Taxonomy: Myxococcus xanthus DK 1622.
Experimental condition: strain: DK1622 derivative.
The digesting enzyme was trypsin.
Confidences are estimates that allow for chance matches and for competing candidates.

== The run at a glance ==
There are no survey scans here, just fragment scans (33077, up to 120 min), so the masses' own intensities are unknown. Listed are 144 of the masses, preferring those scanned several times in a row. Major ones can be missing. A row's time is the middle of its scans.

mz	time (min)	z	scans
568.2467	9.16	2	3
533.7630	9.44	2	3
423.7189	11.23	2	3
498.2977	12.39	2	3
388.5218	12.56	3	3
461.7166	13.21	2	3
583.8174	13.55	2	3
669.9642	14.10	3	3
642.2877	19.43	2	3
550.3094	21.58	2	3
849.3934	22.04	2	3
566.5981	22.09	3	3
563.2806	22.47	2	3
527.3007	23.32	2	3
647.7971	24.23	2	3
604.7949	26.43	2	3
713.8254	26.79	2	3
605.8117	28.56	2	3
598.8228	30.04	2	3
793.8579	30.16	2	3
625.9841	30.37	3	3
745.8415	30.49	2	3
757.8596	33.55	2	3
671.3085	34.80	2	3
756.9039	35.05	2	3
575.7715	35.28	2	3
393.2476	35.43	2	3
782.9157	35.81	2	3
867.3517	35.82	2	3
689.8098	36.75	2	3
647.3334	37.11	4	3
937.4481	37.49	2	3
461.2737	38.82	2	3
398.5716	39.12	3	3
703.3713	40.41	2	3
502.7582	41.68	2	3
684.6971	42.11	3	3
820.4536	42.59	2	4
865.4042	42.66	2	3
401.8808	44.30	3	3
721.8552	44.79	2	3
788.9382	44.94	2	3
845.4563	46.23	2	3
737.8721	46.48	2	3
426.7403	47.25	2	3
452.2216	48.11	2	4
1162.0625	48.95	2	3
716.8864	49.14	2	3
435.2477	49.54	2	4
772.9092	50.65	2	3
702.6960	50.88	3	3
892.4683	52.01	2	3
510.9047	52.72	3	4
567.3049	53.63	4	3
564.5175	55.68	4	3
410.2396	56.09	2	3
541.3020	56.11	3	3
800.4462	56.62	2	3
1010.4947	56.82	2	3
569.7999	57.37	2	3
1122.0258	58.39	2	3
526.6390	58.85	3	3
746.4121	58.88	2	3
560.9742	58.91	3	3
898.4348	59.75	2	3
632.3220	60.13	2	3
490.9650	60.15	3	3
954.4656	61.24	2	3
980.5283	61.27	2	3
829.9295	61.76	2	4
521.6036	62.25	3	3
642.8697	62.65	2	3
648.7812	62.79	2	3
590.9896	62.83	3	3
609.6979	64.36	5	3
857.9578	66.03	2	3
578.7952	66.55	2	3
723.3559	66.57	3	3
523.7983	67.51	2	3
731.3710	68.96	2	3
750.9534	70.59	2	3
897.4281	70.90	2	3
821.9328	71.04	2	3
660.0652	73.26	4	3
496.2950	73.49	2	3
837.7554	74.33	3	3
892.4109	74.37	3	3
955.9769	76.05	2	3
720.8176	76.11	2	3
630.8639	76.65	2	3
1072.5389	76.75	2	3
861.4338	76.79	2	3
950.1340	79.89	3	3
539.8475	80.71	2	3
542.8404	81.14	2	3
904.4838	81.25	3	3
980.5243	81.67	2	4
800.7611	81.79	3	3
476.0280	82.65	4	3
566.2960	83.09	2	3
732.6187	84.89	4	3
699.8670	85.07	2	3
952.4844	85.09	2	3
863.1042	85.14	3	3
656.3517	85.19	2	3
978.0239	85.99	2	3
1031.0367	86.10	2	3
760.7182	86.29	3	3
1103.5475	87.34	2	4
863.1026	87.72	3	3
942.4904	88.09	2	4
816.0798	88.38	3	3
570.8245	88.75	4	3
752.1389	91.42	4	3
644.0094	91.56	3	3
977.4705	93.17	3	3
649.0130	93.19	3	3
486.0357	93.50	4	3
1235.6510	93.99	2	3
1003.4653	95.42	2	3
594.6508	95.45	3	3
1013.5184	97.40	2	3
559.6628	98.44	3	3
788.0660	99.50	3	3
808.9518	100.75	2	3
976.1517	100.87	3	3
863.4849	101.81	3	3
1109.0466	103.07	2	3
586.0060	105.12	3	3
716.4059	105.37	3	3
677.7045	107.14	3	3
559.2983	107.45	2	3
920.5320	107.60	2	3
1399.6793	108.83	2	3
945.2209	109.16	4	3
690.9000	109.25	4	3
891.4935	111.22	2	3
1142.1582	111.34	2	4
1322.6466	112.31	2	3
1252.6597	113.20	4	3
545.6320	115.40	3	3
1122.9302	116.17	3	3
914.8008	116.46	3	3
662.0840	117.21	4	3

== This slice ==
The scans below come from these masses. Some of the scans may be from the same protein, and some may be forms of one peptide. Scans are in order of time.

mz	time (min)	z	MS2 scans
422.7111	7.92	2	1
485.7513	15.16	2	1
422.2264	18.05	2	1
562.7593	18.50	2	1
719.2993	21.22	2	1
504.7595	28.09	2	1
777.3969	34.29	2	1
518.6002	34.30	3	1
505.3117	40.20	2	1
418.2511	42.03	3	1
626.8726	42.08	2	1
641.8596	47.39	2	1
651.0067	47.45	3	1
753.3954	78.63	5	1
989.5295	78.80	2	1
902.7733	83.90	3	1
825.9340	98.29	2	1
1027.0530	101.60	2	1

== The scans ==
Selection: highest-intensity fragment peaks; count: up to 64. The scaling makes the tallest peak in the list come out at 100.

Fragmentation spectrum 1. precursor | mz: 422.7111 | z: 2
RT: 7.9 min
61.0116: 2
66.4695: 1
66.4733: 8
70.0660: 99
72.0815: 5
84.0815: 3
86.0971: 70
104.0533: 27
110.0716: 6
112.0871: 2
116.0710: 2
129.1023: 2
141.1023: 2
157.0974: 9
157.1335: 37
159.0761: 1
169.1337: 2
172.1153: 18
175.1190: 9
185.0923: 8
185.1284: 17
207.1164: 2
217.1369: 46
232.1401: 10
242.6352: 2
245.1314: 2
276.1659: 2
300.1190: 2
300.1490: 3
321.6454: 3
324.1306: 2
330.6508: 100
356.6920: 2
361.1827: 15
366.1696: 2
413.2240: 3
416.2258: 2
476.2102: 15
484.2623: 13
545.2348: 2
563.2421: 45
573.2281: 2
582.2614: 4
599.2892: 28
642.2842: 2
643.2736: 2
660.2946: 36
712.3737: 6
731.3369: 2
Peptide matches:
1) LAPSDEGR, confident, 99%
Assigned peaks: 70.07 (immonium P), 86.10 (immonium L/I), 112.09 (immonium R-NH3), 157.10 (int(PS-CO)), 157.13 (a2), 175.12 (y1), 185.09 (int(PS)), 185.13 (b2), 232.14 (y2), 300.12 (int(PSD)), 321.65 (y6-H2O 2+), 330.65 (y6 2+), 361.18 (y3), 366.17 (y7 2+), 476.21 (y4), 545.23 (y5-H2O), 563.24 (y5), 642.28 (y6-H2O), 643.27 (y6-NH3), 660.29 (y6), 731.34 (y7)

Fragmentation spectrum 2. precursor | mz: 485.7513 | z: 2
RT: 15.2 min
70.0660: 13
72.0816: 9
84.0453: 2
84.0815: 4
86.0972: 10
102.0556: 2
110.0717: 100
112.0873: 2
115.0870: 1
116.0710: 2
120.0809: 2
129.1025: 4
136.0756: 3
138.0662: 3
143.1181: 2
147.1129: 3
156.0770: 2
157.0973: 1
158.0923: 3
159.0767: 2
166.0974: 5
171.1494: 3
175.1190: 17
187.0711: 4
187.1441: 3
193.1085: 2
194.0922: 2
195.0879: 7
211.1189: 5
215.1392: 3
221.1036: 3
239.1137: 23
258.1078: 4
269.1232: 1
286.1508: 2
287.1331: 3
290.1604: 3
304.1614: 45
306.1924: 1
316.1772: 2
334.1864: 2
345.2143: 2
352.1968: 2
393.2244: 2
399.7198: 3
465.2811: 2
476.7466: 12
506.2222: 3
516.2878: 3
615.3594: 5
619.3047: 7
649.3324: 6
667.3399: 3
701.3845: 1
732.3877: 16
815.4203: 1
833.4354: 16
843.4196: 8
Peptide matches:
1) HTLLSDER, confident, 99%
Assigned peaks: 84.05 (immonium E-H2O), 86.10 (immonium L/I), 102.06 (immonium E), 110.07 (immonium H), 112.09 (immonium R-NH3), 158.09 (y1-NH3), 175.12 (y1), 187.14 (int(TL-CO)), 211.12 (a2), 215.14 (int(TL)), 221.10 (b2-H2O), 239.11 (b2), 286.15 (y2-H2O), 287.13 (y2-NH3), 304.16 (y2), 334.19 (b3-H2O), 352.20 (b3), 465.28 (b4), 476.75 (precursor-H2O 2+), 506.22 (y4), 619.30 (y5), 649.33 (b6-H2O), 667.34 (b6), 732.39 (y6), 815.42 (y7-H2O), 833.44 (y7)

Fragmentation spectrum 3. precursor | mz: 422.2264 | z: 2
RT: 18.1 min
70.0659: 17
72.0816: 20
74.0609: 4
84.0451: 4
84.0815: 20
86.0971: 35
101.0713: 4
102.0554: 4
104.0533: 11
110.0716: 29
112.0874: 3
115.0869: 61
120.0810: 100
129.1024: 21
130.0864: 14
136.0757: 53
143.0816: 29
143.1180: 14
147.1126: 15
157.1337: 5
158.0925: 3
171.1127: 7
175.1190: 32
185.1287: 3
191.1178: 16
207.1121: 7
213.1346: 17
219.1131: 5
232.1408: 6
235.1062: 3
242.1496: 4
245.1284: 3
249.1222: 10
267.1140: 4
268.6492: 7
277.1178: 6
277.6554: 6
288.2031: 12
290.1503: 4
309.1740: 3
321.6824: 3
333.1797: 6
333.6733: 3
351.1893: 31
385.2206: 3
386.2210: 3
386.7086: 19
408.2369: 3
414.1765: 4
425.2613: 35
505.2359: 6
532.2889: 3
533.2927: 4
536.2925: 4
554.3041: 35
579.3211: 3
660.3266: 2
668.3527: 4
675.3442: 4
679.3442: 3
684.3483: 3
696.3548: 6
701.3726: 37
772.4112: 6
Peptide matches:
1) AAFEHLR, confident, 99%
Assigned peaks: 84.05 (immonium E-H2O), 86.10 (immonium L/I), 102.06 (immonium E), 110.07 (immonium H), 112.09 (immonium R-NH3), 115.09 (a2), 120.08 (immonium F), 143.08 (b2), 158.09 (y1-NH3), 175.12 (y1), 191.12 (int(AF-CO)), 219.11 (int(AF)), 249.12 (int(FE-CO)), 268.65 (y4-H2O 2+), 277.12 (int(FE)), 277.66 (y4 2+), 288.20 (y2), 290.15 (b3), 351.19 (y5 2+), 386.71 (y6 2+), 408.24 (y3-NH3), 414.18 (int(FEH)), 425.26 (y3), 536.29 (y4-H2O), 554.30 (y4), 684.35 (y5-NH3), 701.37 (y5), 772.41 (y6)

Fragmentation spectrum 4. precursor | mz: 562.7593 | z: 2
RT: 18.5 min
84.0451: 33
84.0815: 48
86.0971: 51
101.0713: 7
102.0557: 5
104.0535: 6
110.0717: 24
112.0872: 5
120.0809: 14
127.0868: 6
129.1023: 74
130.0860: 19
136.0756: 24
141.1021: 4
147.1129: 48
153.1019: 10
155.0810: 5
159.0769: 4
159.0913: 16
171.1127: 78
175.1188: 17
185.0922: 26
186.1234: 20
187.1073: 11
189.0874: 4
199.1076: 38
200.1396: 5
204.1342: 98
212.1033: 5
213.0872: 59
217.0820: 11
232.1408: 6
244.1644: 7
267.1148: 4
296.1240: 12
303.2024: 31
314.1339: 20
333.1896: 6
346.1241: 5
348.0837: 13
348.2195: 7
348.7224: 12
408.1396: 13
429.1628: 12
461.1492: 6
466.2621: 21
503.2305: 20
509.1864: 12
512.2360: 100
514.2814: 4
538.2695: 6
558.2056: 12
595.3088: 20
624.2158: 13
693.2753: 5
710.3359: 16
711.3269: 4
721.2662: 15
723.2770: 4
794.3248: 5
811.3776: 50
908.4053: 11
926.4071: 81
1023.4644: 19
Peptide matches:
1) TPDTDEYVGK, confident, 99%
Assigned peaks: 84.05 (immonium E-H2O), 84.08 (immonium K-NH3), 102.06 (immonium E), 129.10 (y1-H2O), 130.09 (y1-NH3), 136.08 (immonium Y), 147.11 (y1), 171.11 (a2), 185.09 (int(PD-CO)), 186.12 (y2-H2O), 187.11 (y2-NH3), 189.09 (int(DT-CO)), 199.11 (b2), 204.13 (y2), 213.09 (int(PD)), 217.08 (int(DT)), 296.12 (b3-H2O), 303.20 (y3), 314.13 (b3), 346.12 (int(TDE)), 408.14 (int(DEY)), 429.16 (int(PDTD)), 461.15 (int(DTDE)), 466.26 (y4), 503.23 (y9-H2O 2+), 509.19 (int(TDEY)), 512.24 (y9 2+), 558.21 (int(PDTDE)), 595.31 (y5), 710.34 (y6), 721.27 (int(PDTDEY)), 811.38 (y7), 908.41 (y8-H2O), 926.41 (y8), 1023.46 (y9)

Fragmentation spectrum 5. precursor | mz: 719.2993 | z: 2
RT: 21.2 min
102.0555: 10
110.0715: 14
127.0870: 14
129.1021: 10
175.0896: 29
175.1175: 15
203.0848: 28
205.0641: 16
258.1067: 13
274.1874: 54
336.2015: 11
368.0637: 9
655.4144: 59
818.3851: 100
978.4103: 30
Peptide matches:
1) AMEQC(cam)PTC(cam)ADVR, probable, 90%
Assigned peaks: 102.06 (immonium E), 175.09 (a2), 175.12 (y1), 203.08 (b2), 258.11 (int(EQ)), 274.19 (y2), 818.39 (y7), 978.41 (y8)

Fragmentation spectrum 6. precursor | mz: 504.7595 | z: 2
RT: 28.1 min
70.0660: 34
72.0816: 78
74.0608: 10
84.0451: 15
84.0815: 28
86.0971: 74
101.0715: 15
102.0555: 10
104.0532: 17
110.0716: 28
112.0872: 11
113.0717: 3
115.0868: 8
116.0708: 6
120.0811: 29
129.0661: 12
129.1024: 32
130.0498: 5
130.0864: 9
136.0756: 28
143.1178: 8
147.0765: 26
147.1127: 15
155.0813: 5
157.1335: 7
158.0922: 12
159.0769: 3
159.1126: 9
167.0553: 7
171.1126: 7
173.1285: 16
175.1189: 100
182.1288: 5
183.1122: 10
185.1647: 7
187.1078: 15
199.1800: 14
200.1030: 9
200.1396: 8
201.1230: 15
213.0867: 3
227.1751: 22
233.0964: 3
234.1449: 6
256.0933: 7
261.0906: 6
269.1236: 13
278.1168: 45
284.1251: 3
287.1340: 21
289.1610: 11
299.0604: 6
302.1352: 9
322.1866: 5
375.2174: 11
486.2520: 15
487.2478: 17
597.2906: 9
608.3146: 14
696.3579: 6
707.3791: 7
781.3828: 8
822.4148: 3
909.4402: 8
Peptide matches:
1) VSDVASQFR, confident, 99%
Assigned peaks: 72.08 (immonium V), 84.05 (immonium Q-NH3), 101.07 (immonium Q), 112.09 (immonium R-NH3), 120.08 (immonium F), 158.09 (y1-NH3), 159.11 (a2), 175.12 (y1), 187.11 (b2), 269.12 (int(ASQ-H2O)), 284.13 (b3-H2O), 287.13 (int(ASQ)), 302.14 (b3), 322.19 (y2), 608.31 (y5), 707.38 (y6), 822.41 (y7), 909.44 (y8)

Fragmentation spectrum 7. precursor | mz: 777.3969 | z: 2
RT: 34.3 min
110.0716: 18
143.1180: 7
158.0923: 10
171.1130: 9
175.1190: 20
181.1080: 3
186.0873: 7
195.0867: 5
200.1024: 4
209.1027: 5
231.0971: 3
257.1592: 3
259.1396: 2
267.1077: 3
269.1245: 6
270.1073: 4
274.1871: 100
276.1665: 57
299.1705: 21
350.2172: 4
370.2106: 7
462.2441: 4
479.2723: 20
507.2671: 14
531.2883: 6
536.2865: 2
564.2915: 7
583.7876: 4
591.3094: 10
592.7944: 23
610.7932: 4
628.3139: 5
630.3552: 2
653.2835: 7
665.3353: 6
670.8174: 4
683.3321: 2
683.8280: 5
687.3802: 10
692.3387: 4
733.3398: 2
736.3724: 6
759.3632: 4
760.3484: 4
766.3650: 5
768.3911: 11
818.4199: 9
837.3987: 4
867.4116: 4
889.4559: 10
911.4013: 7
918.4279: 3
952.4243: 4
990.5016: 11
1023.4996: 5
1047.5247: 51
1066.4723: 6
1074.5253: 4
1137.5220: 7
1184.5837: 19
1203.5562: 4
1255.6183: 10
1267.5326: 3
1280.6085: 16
Peptide matches:
1) GLQAHGTAMGVAADVR, confident, 99%
Assigned peaks: 110.07 (immonium H), 143.12 (a2), 158.09 (y1-NH3), 171.11 (b2), 175.12 (y1), 181.11 (int(AH-CO)), 195.09 (int(HG)), 200.10 (int(QA)), 209.10 (int(AH)), 257.16 (y2-NH3), 274.19 (y2), 299.17 (b3), 370.21 (b4), 479.27 (a5), 507.27 (b5), 531.29 (y5), 564.29 (b6), 583.79 (y12-H2O 2+), 592.79 (y12 2+), 628.31 (y13 2+), 630.36 (y6), 665.34 (b7), 683.33 (y14-H2O 2+), 683.83 (y14-NH3 2+), 687.38 (y7), 692.34 (y14 2+), 736.37 (b8), 768.39 (precursor-H2O 2+), 818.42 (y8), 867.41 (b9), 889.46 (y9), 990.50 (y10), 1023.50 (b11), 1047.52 (y11), 1184.58 (y12), 1255.62 (y13), 1280.61 (b14)
Likely interfering peptide: LVHEGVATPEMVDR, charge 2, m/z 776.89; its peaks: 350.22 (b3), 536.29 (b5), 918.43 (y8), 1074.53 (y10)

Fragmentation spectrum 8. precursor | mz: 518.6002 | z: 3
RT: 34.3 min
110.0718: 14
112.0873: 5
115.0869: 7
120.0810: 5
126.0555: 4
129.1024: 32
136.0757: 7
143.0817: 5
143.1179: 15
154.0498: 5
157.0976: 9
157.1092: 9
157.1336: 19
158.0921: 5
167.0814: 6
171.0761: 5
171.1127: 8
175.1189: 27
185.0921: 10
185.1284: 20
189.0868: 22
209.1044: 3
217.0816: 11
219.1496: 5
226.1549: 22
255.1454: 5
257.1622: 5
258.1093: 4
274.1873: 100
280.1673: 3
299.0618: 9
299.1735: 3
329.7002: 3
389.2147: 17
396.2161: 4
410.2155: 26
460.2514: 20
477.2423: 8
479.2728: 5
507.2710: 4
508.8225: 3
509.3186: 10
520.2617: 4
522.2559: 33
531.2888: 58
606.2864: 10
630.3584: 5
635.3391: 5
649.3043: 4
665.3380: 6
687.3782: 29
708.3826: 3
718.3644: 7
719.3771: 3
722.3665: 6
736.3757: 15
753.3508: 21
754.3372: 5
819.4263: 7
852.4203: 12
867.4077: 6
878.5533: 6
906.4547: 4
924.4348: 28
The same neutral mass as scan 7, in a different charge state and at about the same time. Recurring here: scan 7's b7, b8, b9, y1, y2, y5, y6 and y7.
Peptide matches:
1) GLQAHGTAMGVAADVR, confident, 99%
Assigned peaks: 110.07 (immonium H), 112.09 (immonium R-NH3), 115.09 (int(AA-CO)), 129.10 (int(GV-CO)), 143.08 (int(AA)), 143.12 (a2), 157.10 (int(GV)), 157.11 (y1-H2O), 158.09 (y1-NH3), 171.11 (b2), 175.12 (y1), 209.10 (int(AH)), 257.16 (y2-NH3), 258.11 (int(AAD)), 274.19 (y2), 299.17 (b3), 389.21 (y3), 460.25 (y4), 479.27 (a5), 507.27 (b5), 531.29 (y5), 630.36 (y6), 665.34 (b7), 687.38 (y7), 708.38 (a8), 718.36 (b8-H2O), 736.38 (b8), 867.41 (b9), 924.43 (b10)

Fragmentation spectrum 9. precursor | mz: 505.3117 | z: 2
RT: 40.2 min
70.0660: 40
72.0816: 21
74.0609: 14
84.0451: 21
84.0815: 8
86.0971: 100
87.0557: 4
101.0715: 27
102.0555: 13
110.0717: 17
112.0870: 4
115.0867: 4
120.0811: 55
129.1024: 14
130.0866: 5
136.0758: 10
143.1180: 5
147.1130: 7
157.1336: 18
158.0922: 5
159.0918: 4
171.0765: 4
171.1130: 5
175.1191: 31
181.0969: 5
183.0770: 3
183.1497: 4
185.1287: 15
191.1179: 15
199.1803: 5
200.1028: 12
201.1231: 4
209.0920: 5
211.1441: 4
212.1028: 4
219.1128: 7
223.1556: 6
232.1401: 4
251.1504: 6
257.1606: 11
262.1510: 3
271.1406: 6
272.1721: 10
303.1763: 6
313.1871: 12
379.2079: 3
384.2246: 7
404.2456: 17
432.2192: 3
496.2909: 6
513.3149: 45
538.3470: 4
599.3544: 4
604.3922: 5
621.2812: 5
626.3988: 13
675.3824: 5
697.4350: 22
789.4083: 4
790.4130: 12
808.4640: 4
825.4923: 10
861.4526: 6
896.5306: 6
Peptide matches:
1) LAQALPLQR, confident, 99%
Assigned peaks: 70.07 (immonium P), 84.05 (immonium Q-NH3), 86.10 (immonium L/I), 101.07 (immonium Q), 112.09 (immonium R-NH3), 157.13 (a2), 158.09 (y1-NH3), 175.12 (y1), 183.15 (int(LP-CO)), 185.13 (b2), 200.10 (int(AQ)), 211.14 (int(LP)), 257.16 (y4 2+), 271.14 (int(AQA)), 303.18 (y2), 313.19 (b3), 384.22 (b4), 496.29 (y4-NH3), 513.31 (y4), 626.40 (y5), 697.44 (y6), 808.46 (y7-NH3), 825.49 (y7), 896.53 (y8)

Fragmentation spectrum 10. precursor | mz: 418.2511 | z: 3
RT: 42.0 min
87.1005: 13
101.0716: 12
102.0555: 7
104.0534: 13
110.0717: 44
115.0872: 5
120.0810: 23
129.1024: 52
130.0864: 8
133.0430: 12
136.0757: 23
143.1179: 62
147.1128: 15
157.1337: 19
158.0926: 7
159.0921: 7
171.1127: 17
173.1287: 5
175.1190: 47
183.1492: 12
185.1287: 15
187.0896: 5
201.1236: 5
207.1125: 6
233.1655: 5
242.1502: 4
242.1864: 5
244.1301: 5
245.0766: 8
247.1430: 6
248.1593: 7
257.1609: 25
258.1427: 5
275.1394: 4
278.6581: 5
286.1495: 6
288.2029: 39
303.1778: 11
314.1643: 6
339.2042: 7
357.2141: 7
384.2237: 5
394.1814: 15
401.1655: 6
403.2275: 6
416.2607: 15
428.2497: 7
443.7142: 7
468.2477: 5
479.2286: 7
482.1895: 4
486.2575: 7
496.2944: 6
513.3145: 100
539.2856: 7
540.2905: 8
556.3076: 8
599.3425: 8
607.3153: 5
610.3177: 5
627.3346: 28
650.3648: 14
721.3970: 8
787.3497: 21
Relative to scan 9, the neutral mass is about 243.12 Da heavier. Recurring here: scan 9's y1, y2, y4 and y4 2+. Shifted by that mass: scan 9's b2 to 428.25 (b4 here), b3 to 556.31 (b5 here).
Peptide matches:
1) DKLAQALPLQR, confident, 99%
Assigned peaks: 101.07 (immonium Q), 158.09 (y1-NH3), 175.12 (y1), 244.13 (b2), 257.16 (y4 2+), 278.66 (b5 2+), 286.15 (y2-NH3), 303.18 (y2), 339.20 (b3-H2O), 357.21 (b3), 384.22 (int(LAQA)), 416.26 (y3), 428.25 (b4), 496.29 (y4-NH3), 513.31 (y4), 539.29 (b5-NH3), 556.31 (b5), 610.32 (b6-NH3)
Likely interfering peptide: LKDEIIAVC(cam)SHDLR, charge 4, m/z 417.97; its peaks: 242.19 (b2), 288.20 (y2), 403.23 (y3), 486.26 (b4), 540.29 (y4), 599.34 (b5), 787.35 (y6)

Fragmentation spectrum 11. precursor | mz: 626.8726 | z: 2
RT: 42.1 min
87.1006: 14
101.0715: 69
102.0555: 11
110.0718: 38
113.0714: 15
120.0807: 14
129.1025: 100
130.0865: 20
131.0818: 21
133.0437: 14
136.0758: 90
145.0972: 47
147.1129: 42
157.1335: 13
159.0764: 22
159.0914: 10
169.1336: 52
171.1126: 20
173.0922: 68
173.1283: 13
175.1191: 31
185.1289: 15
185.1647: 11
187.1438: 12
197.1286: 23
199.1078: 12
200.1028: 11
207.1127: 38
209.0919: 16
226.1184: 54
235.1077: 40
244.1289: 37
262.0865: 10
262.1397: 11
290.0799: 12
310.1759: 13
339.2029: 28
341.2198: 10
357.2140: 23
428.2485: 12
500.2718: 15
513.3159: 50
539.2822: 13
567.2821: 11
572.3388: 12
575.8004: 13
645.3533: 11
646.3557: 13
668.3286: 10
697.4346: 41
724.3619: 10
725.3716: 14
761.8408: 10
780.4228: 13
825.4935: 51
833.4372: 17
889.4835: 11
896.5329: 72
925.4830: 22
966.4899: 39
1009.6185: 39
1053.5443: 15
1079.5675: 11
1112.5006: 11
The same neutral mass as scan 10, at another charge and at about the same time. The peaks in common include that scan's b2, b3, b4, y1 and y4.
Peptide matches:
1) DKLAQALPLQR, confident, 99%
Assigned peaks: 101.07 (immonium Q), 175.12 (y1), 226.12 (b2-H2O), 244.13 (b2), 339.20 (b3-H2O), 357.21 (b3), 428.25 (b4), 513.32 (y4), 539.28 (b5-NH3), 697.43 (y6), 825.49 (y7), 896.53 (y8), 1009.62 (y9)

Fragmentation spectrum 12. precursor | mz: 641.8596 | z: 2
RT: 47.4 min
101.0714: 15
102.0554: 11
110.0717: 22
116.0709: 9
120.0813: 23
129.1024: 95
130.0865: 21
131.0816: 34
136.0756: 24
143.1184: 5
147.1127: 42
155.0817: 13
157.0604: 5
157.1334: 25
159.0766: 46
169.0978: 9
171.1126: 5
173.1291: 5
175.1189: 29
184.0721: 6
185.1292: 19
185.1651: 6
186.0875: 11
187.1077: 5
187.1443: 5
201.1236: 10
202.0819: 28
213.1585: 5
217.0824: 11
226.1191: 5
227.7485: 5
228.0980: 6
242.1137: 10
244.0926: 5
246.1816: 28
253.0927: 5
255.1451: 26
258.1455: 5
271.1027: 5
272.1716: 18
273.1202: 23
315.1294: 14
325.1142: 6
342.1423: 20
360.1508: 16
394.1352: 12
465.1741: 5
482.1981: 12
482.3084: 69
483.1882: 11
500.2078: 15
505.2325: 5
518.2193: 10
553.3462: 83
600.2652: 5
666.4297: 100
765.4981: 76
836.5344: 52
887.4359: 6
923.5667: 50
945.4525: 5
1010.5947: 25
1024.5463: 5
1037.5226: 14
Peptide matches:
1) SANSSAVLAPLPR, confident, 99%
Assigned peaks: 131.08 (a2), 143.12 (int(AV-CO)), 157.13 (int(LA-CO)), 159.08 (b2), 169.10 (int(AP)), 171.11 (int(AV)), 175.12 (y1), 184.07 (int(NS-H2O)), 185.13 (int(LA)), 185.17 (int(VL-CO)), 186.09 (int(AN)), 202.08 (int(NS)), 213.16 (int(VL)), 255.15 (y2-NH3), 258.15 (int(SAV)), 272.17 (y2), 273.12 (b3), 342.14 (b4-H2O), 360.15 (b4), 482.31 (y4), 500.21 (b6-H2O), 518.22 (b6), 553.35 (y5), 600.27 (b7-NH3), 666.43 (y6), 765.50 (y7), 836.53 (y8), 923.57 (y9), 1010.59 (y10)

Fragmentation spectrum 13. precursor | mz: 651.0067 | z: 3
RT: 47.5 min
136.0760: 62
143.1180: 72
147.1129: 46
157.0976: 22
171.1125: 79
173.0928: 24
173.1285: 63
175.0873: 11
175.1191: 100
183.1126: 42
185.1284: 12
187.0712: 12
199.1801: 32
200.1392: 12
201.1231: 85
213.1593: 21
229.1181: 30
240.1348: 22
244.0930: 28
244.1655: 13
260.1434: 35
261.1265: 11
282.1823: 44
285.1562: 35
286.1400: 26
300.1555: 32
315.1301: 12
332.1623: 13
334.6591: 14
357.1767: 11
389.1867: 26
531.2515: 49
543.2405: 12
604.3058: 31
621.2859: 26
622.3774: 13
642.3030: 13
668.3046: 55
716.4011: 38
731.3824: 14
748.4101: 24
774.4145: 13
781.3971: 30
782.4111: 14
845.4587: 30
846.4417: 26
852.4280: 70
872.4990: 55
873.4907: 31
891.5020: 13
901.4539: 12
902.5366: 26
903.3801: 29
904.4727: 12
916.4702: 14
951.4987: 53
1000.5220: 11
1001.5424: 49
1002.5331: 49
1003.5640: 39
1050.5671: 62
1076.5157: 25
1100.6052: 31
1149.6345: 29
Peptide matches:
1) MKEAGADVVVVAIHSGPDR, confident, 99%
Assigned peaks: 175.12 (y1), 244.09 (int(GAD)), 260.14 (b2), 286.14 (int(ADV)), 315.13 (int(AGAD)), 334.66 (y6 2+), 389.19 (b3), 531.25 (y5), 668.30 (y6), 781.40 (y7), 846.44 (y17 2+), 852.43 (y8), 901.45 (b9), 951.50 (y9), 1000.52 (b10), 1050.57 (y10), 1149.63 (y11)
Likely interfering peptide: VTVEGVNTNIVR, charge 2, m/z 650.86; its peaks: 201.12 (b2), 716.40 (y6), 872.50 (y8), 1001.54 (y9), 1100.61 (y10)

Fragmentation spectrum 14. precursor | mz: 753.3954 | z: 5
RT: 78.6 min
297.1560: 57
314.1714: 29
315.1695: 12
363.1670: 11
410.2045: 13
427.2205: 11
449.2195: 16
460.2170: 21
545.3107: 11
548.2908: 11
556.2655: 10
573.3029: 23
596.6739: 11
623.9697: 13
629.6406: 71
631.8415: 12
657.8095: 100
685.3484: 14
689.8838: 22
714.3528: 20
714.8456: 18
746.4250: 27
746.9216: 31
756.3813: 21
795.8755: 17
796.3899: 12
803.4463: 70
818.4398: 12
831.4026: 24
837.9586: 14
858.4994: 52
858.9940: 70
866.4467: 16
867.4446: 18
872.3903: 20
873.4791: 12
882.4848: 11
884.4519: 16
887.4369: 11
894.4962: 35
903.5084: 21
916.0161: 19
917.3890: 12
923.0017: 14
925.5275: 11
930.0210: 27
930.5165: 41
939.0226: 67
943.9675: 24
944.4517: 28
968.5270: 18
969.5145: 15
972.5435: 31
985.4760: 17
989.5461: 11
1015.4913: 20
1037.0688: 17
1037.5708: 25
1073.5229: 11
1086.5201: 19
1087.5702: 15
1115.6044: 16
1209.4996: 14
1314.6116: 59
Peptide matches:
1) AAFEHLRKPGASLINISAPQAYLPMAMQAHVC(cam)AAK, confident, 99%
Assigned peaks: 297.16 (int(APQ)), 315.17 (int(NIS)), 363.17 (int(QAY)), 449.22 (y4), 460.22 (int(PQAY)), 545.31 (b10-H2O 2+), 548.29 (y5), 573.30 (int(PQAYL)), 629.64 (y17 3+), 657.81 (y12 2+), 685.35 (y6), 689.88 (b13 2+), 714.35 (y13 2+), 746.43 (b14 2+), 746.92 (b14 2+ 13C), 756.38 (y7), 795.88 (y14 2+), 803.45 (b15 2+), 831.40 (y15 2+), 884.45 (y8), 894.50 (b17-H2O 2+), 903.51 (b17 2+), 930.02 (b18-H2O 2+), 930.52 (b18-NH3 2+), 939.02 (b18 2+), 943.97 (y17 2+), 1015.49 (y9), 1086.52 (y10), 1115.60 (y31 3+), 1314.61 (y12)

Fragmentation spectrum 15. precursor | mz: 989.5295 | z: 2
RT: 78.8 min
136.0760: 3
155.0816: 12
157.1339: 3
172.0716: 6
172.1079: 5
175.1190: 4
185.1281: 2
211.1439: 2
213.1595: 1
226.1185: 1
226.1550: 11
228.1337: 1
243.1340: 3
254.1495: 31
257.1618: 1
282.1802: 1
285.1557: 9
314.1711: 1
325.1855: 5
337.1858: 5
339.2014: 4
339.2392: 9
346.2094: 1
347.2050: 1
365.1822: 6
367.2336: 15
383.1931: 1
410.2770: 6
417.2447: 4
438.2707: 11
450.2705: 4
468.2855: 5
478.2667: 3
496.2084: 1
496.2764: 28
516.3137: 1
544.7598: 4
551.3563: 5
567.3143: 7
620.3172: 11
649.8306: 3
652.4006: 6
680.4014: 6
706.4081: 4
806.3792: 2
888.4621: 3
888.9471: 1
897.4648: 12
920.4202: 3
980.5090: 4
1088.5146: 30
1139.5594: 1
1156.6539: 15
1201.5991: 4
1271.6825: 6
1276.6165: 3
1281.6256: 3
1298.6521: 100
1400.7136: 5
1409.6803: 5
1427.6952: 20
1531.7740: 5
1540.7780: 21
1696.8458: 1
Peptide matches:
1) ALPGVLEPLPANADAMAATR, confident, 99%
Assigned peaks: 155.08 (int(PG)), 157.13 (a2), 175.12 (y1), 185.13 (b2), 211.14 (int(LP)), 213.16 (int(VL)), 243.13 (int(LE)), 254.15 (int(PGV)), 282.18 (b3), 339.20 (b4), 347.21 (y3), 367.23 (int(LPGV)), 410.28 (a5), 438.27 (b5), 496.28 (int(PGVLE)), 544.76 (y11 2+), 551.36 (b6), 620.32 (y6), 649.83 (y13 2+), 652.40 (a7), 680.40 (b7), 806.38 (y8), 888.46 (y18-H2O 2+), 888.95 (y18-NH3 2+), 897.46 (y18 2+), 920.42 (y9), 980.51 (precursor-H2O 2+), 1088.51 (y11), 1201.60 (y12), 1281.63 (y13-NH3), 1298.65 (y13), 1409.68 (y14-H2O), 1427.70 (y14), 1540.78 (y15)
Likely interfering peptide: GNLYMEDPTTDLLVAGAAK, charge 2, m/z 989.99; its peaks: 172.07 (b2), 285.16 (b3), 346.21 (y4), 417.24 (y5), 516.31 (y6), 1156.65 (y12), 1271.68 (y13), 1531.77 (y15)

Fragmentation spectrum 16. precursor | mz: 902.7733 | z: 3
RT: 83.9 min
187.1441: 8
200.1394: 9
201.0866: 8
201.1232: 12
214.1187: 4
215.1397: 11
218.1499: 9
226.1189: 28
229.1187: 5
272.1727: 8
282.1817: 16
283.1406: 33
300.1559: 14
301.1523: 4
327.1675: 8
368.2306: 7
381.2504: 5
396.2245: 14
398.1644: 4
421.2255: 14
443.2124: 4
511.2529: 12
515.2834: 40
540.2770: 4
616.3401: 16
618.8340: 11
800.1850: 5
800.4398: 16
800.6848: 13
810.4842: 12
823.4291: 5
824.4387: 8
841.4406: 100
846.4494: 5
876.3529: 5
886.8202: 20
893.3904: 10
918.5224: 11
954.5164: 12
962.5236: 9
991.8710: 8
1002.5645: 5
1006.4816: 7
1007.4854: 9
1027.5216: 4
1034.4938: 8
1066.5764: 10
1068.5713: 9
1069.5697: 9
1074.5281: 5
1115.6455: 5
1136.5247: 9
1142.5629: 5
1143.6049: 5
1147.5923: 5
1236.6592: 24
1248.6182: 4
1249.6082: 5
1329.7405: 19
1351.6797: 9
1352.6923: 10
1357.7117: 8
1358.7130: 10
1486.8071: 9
Peptide matches:
1) AVEMNANYFTTIDPANLPQTPAEAK, probable, 90%
Assigned peaks: 200.14 (y2-H2O), 201.12 (y2-NH3), 218.15 (y2), 283.14 (int(PAN)), 300.16 (b3), 327.17 (int(PQT)), 396.22 (int(PANL)), 398.16 (int(DPAN)), 421.23 (y8 2+), 515.28 (y5), 618.83 (y12 2+), 823.43 (y8-H2O), 841.44 (y8), 876.35 (b8-NH3), 893.39 (b8), 1068.57 (y10), 1069.57 (y10 13C), 1236.66 (y12), 1351.68 (y13), 1352.69 (y13 13C)

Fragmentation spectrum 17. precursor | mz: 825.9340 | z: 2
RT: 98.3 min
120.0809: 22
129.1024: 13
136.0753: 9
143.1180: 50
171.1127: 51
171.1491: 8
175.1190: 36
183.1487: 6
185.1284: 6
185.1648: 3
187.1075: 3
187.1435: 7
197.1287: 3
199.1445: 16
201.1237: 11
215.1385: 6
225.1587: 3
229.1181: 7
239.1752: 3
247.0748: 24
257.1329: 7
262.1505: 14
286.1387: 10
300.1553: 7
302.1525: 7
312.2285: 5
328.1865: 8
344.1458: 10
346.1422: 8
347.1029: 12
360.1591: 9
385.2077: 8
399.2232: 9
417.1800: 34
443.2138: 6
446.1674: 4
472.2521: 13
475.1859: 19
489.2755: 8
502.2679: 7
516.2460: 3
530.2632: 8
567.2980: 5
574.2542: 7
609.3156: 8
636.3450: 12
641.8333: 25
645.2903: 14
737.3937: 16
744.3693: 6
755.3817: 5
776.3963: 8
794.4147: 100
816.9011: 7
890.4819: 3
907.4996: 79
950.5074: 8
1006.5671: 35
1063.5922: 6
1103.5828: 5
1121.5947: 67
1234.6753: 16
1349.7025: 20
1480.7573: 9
Peptide matches:
1) AVMDIDVLGTFNISR, confident, 99%
Assigned peaks: 120.08 (immonium F), 143.12 (a2), 171.11 (b2), 175.12 (y1), 201.12 (int(IS)), 229.12 (int(DI)), 247.07 (int(MD)), 262.15 (y2), 302.15 (b3), 328.19 (int(IDV)), 344.15 (int(DID)), 346.14 (int(VMD)), 360.16 (int(MDI)), 385.21 (int(DVLG)), 417.18 (b4), 443.21 (int(DIDV)), 472.25 (y4-NH3), 475.19 (int(MDID)), 489.28 (y4), 502.27 (a5), 530.26 (b5), 636.35 (y5), 645.29 (b6), 737.39 (y6), 794.41 (y7), 907.50 (y8), 1006.57 (y9), 1103.58 (y10-H2O), 1121.59 (y10), 1234.68 (y11), 1349.70 (y12), 1480.76 (y13)

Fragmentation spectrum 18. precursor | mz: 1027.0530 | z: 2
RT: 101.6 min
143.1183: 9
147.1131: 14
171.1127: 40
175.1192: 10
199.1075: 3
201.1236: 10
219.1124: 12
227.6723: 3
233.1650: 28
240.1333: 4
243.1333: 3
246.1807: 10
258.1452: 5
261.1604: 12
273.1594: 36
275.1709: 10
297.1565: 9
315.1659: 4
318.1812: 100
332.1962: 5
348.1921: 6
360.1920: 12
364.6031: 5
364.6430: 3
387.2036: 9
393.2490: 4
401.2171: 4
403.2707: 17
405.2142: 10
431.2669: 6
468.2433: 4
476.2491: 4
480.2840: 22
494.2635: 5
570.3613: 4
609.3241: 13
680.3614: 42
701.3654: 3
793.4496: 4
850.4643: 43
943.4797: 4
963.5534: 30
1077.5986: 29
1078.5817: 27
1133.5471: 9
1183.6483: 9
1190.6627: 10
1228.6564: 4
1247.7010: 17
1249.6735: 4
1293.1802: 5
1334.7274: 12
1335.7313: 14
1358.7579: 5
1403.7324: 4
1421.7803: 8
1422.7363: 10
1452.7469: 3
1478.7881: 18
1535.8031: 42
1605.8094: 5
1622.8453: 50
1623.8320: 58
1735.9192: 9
Peptide matches:
1) VAFISGGSSGINLGIAESFVK, confident, 99%
Assigned peaks: 143.12 (a2), 147.11 (y1), 171.11 (b2), 201.12 (int(IS)), 219.11 (int(AF)), 233.17 (int(FI-CO)), 240.13 (int(ISG-H2O)), 246.18 (y2), 258.15 (int(ISG)), 261.16 (int(FI)), 315.17 (int(ISGG)), 318.18 (b3), 332.20 (int(AFI)), 348.19 (int(FIS)), 393.25 (y3), 403.27 (a4), 405.21 (int(FISG)), 431.27 (b4), 480.28 (y4), 609.32 (y5), 680.36 (y6), 701.37 (b8-H2O), 793.45 (y7), 850.46 (y8), 963.55 (y9), 1077.60 (y10), 1190.66 (y11), 1247.70 (y12), 1334.73 (y13), 1335.73 (y13 13C), 1421.78 (y14), 1478.79 (y15), 1535.80 (y16), 1605.81 (y17-NH3), 1622.85 (y17), 1735.92 (y18)

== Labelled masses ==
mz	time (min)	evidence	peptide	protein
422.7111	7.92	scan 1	LAPSDEGR	Oxidoreductase, short chain dehydrogenase/reductase family (Q1D048)
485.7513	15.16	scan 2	HTLLSDER	pkn3
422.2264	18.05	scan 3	AAFEHLR	Oxidoreductase, short chain dehydrogenase/reductase family (Q1D048)
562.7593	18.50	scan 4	TPDTDEYVGK	pkn3
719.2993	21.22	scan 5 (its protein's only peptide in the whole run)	AMEQC(cam)PTC(cam)ADVR	DUF4034 domain-containing protein (Q1D1M9) (rests on one peptide)
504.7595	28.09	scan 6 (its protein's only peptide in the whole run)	VSDVASQFR	PCI domain-containing protein (Q1DBU9) (rests on one peptide)
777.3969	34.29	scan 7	GLQAHGTAMGVAADVR	Oxidoreductase, short chain dehydrogenase/reductase family (Q1D048)
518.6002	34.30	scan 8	GLQAHGTAMGVAADVR	Oxidoreductase, short chain dehydrogenase/reductase family (Q1D048)
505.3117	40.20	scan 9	LAQALPLQR	Oxidoreductase, short chain dehydrogenase/reductase family (Q1D048)
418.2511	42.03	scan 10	DKLAQALPLQR	Oxidoreductase, short chain dehydrogenase/reductase family (Q1D048)
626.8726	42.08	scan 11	DKLAQALPLQR	Oxidoreductase, short chain dehydrogenase/reductase family (Q1D048)
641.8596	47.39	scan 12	SANSSAVLAPLPR	pkn3
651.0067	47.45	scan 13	MKEAGADVVVVAIHSGPDR	2',3'-cyclic-nucleotide 2'-phosphodiesterase (Q1CYX8)
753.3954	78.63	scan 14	AAFEHLRKPGASLINISAPQAYLPMAMQAHVC(cam)AAK	Oxidoreductase, short chain dehydrogenase/reductase family (Q1D048)
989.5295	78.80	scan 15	ALPGVLEPLPANADAMAATR	pkn3
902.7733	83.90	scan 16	AVEMNANYFTTIDPANLPQTPAEAK	2',3'-cyclic-nucleotide 2'-phosphodiesterase (Q1CYX8)
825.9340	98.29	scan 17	AVMDIDVLGTFNISR	Oxidoreductase, short chain dehydrogenase/reductase family (Q1D048)
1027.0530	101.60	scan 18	VAFISGGSSGINLGIAESFVK	Oxidoreductase, short chain dehydrogenase/reductase family (Q1D048)

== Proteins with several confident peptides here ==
- Scans 1, 3, 7, 8, 9, 10, 11, 14, 17 and 18: 8 peptides of Oxidoreductase, short chain dehydrogenase/reductase family (MXAN_5838, Q1D048). These scans cover residues 15-35, 56-71, 115-164 and 202-220 of its 267 residues.
- Scans 2, 4, 12 and 15: 4 peptides of Serine/threonine-protein kinase pkn3 (pkn3, Q9XBQ0). These scans cover residues 3-12, 51-58, 302-314 and 344-363 of its 547 residues.
- Scans 13 and 16: 2 peptides of 2',3'-cyclic-nucleotide 2'-phosphodiesterase (MXAN_6266, Q1CYX8). These scans cover residues 209-227 and 449-473 of its 602 residues.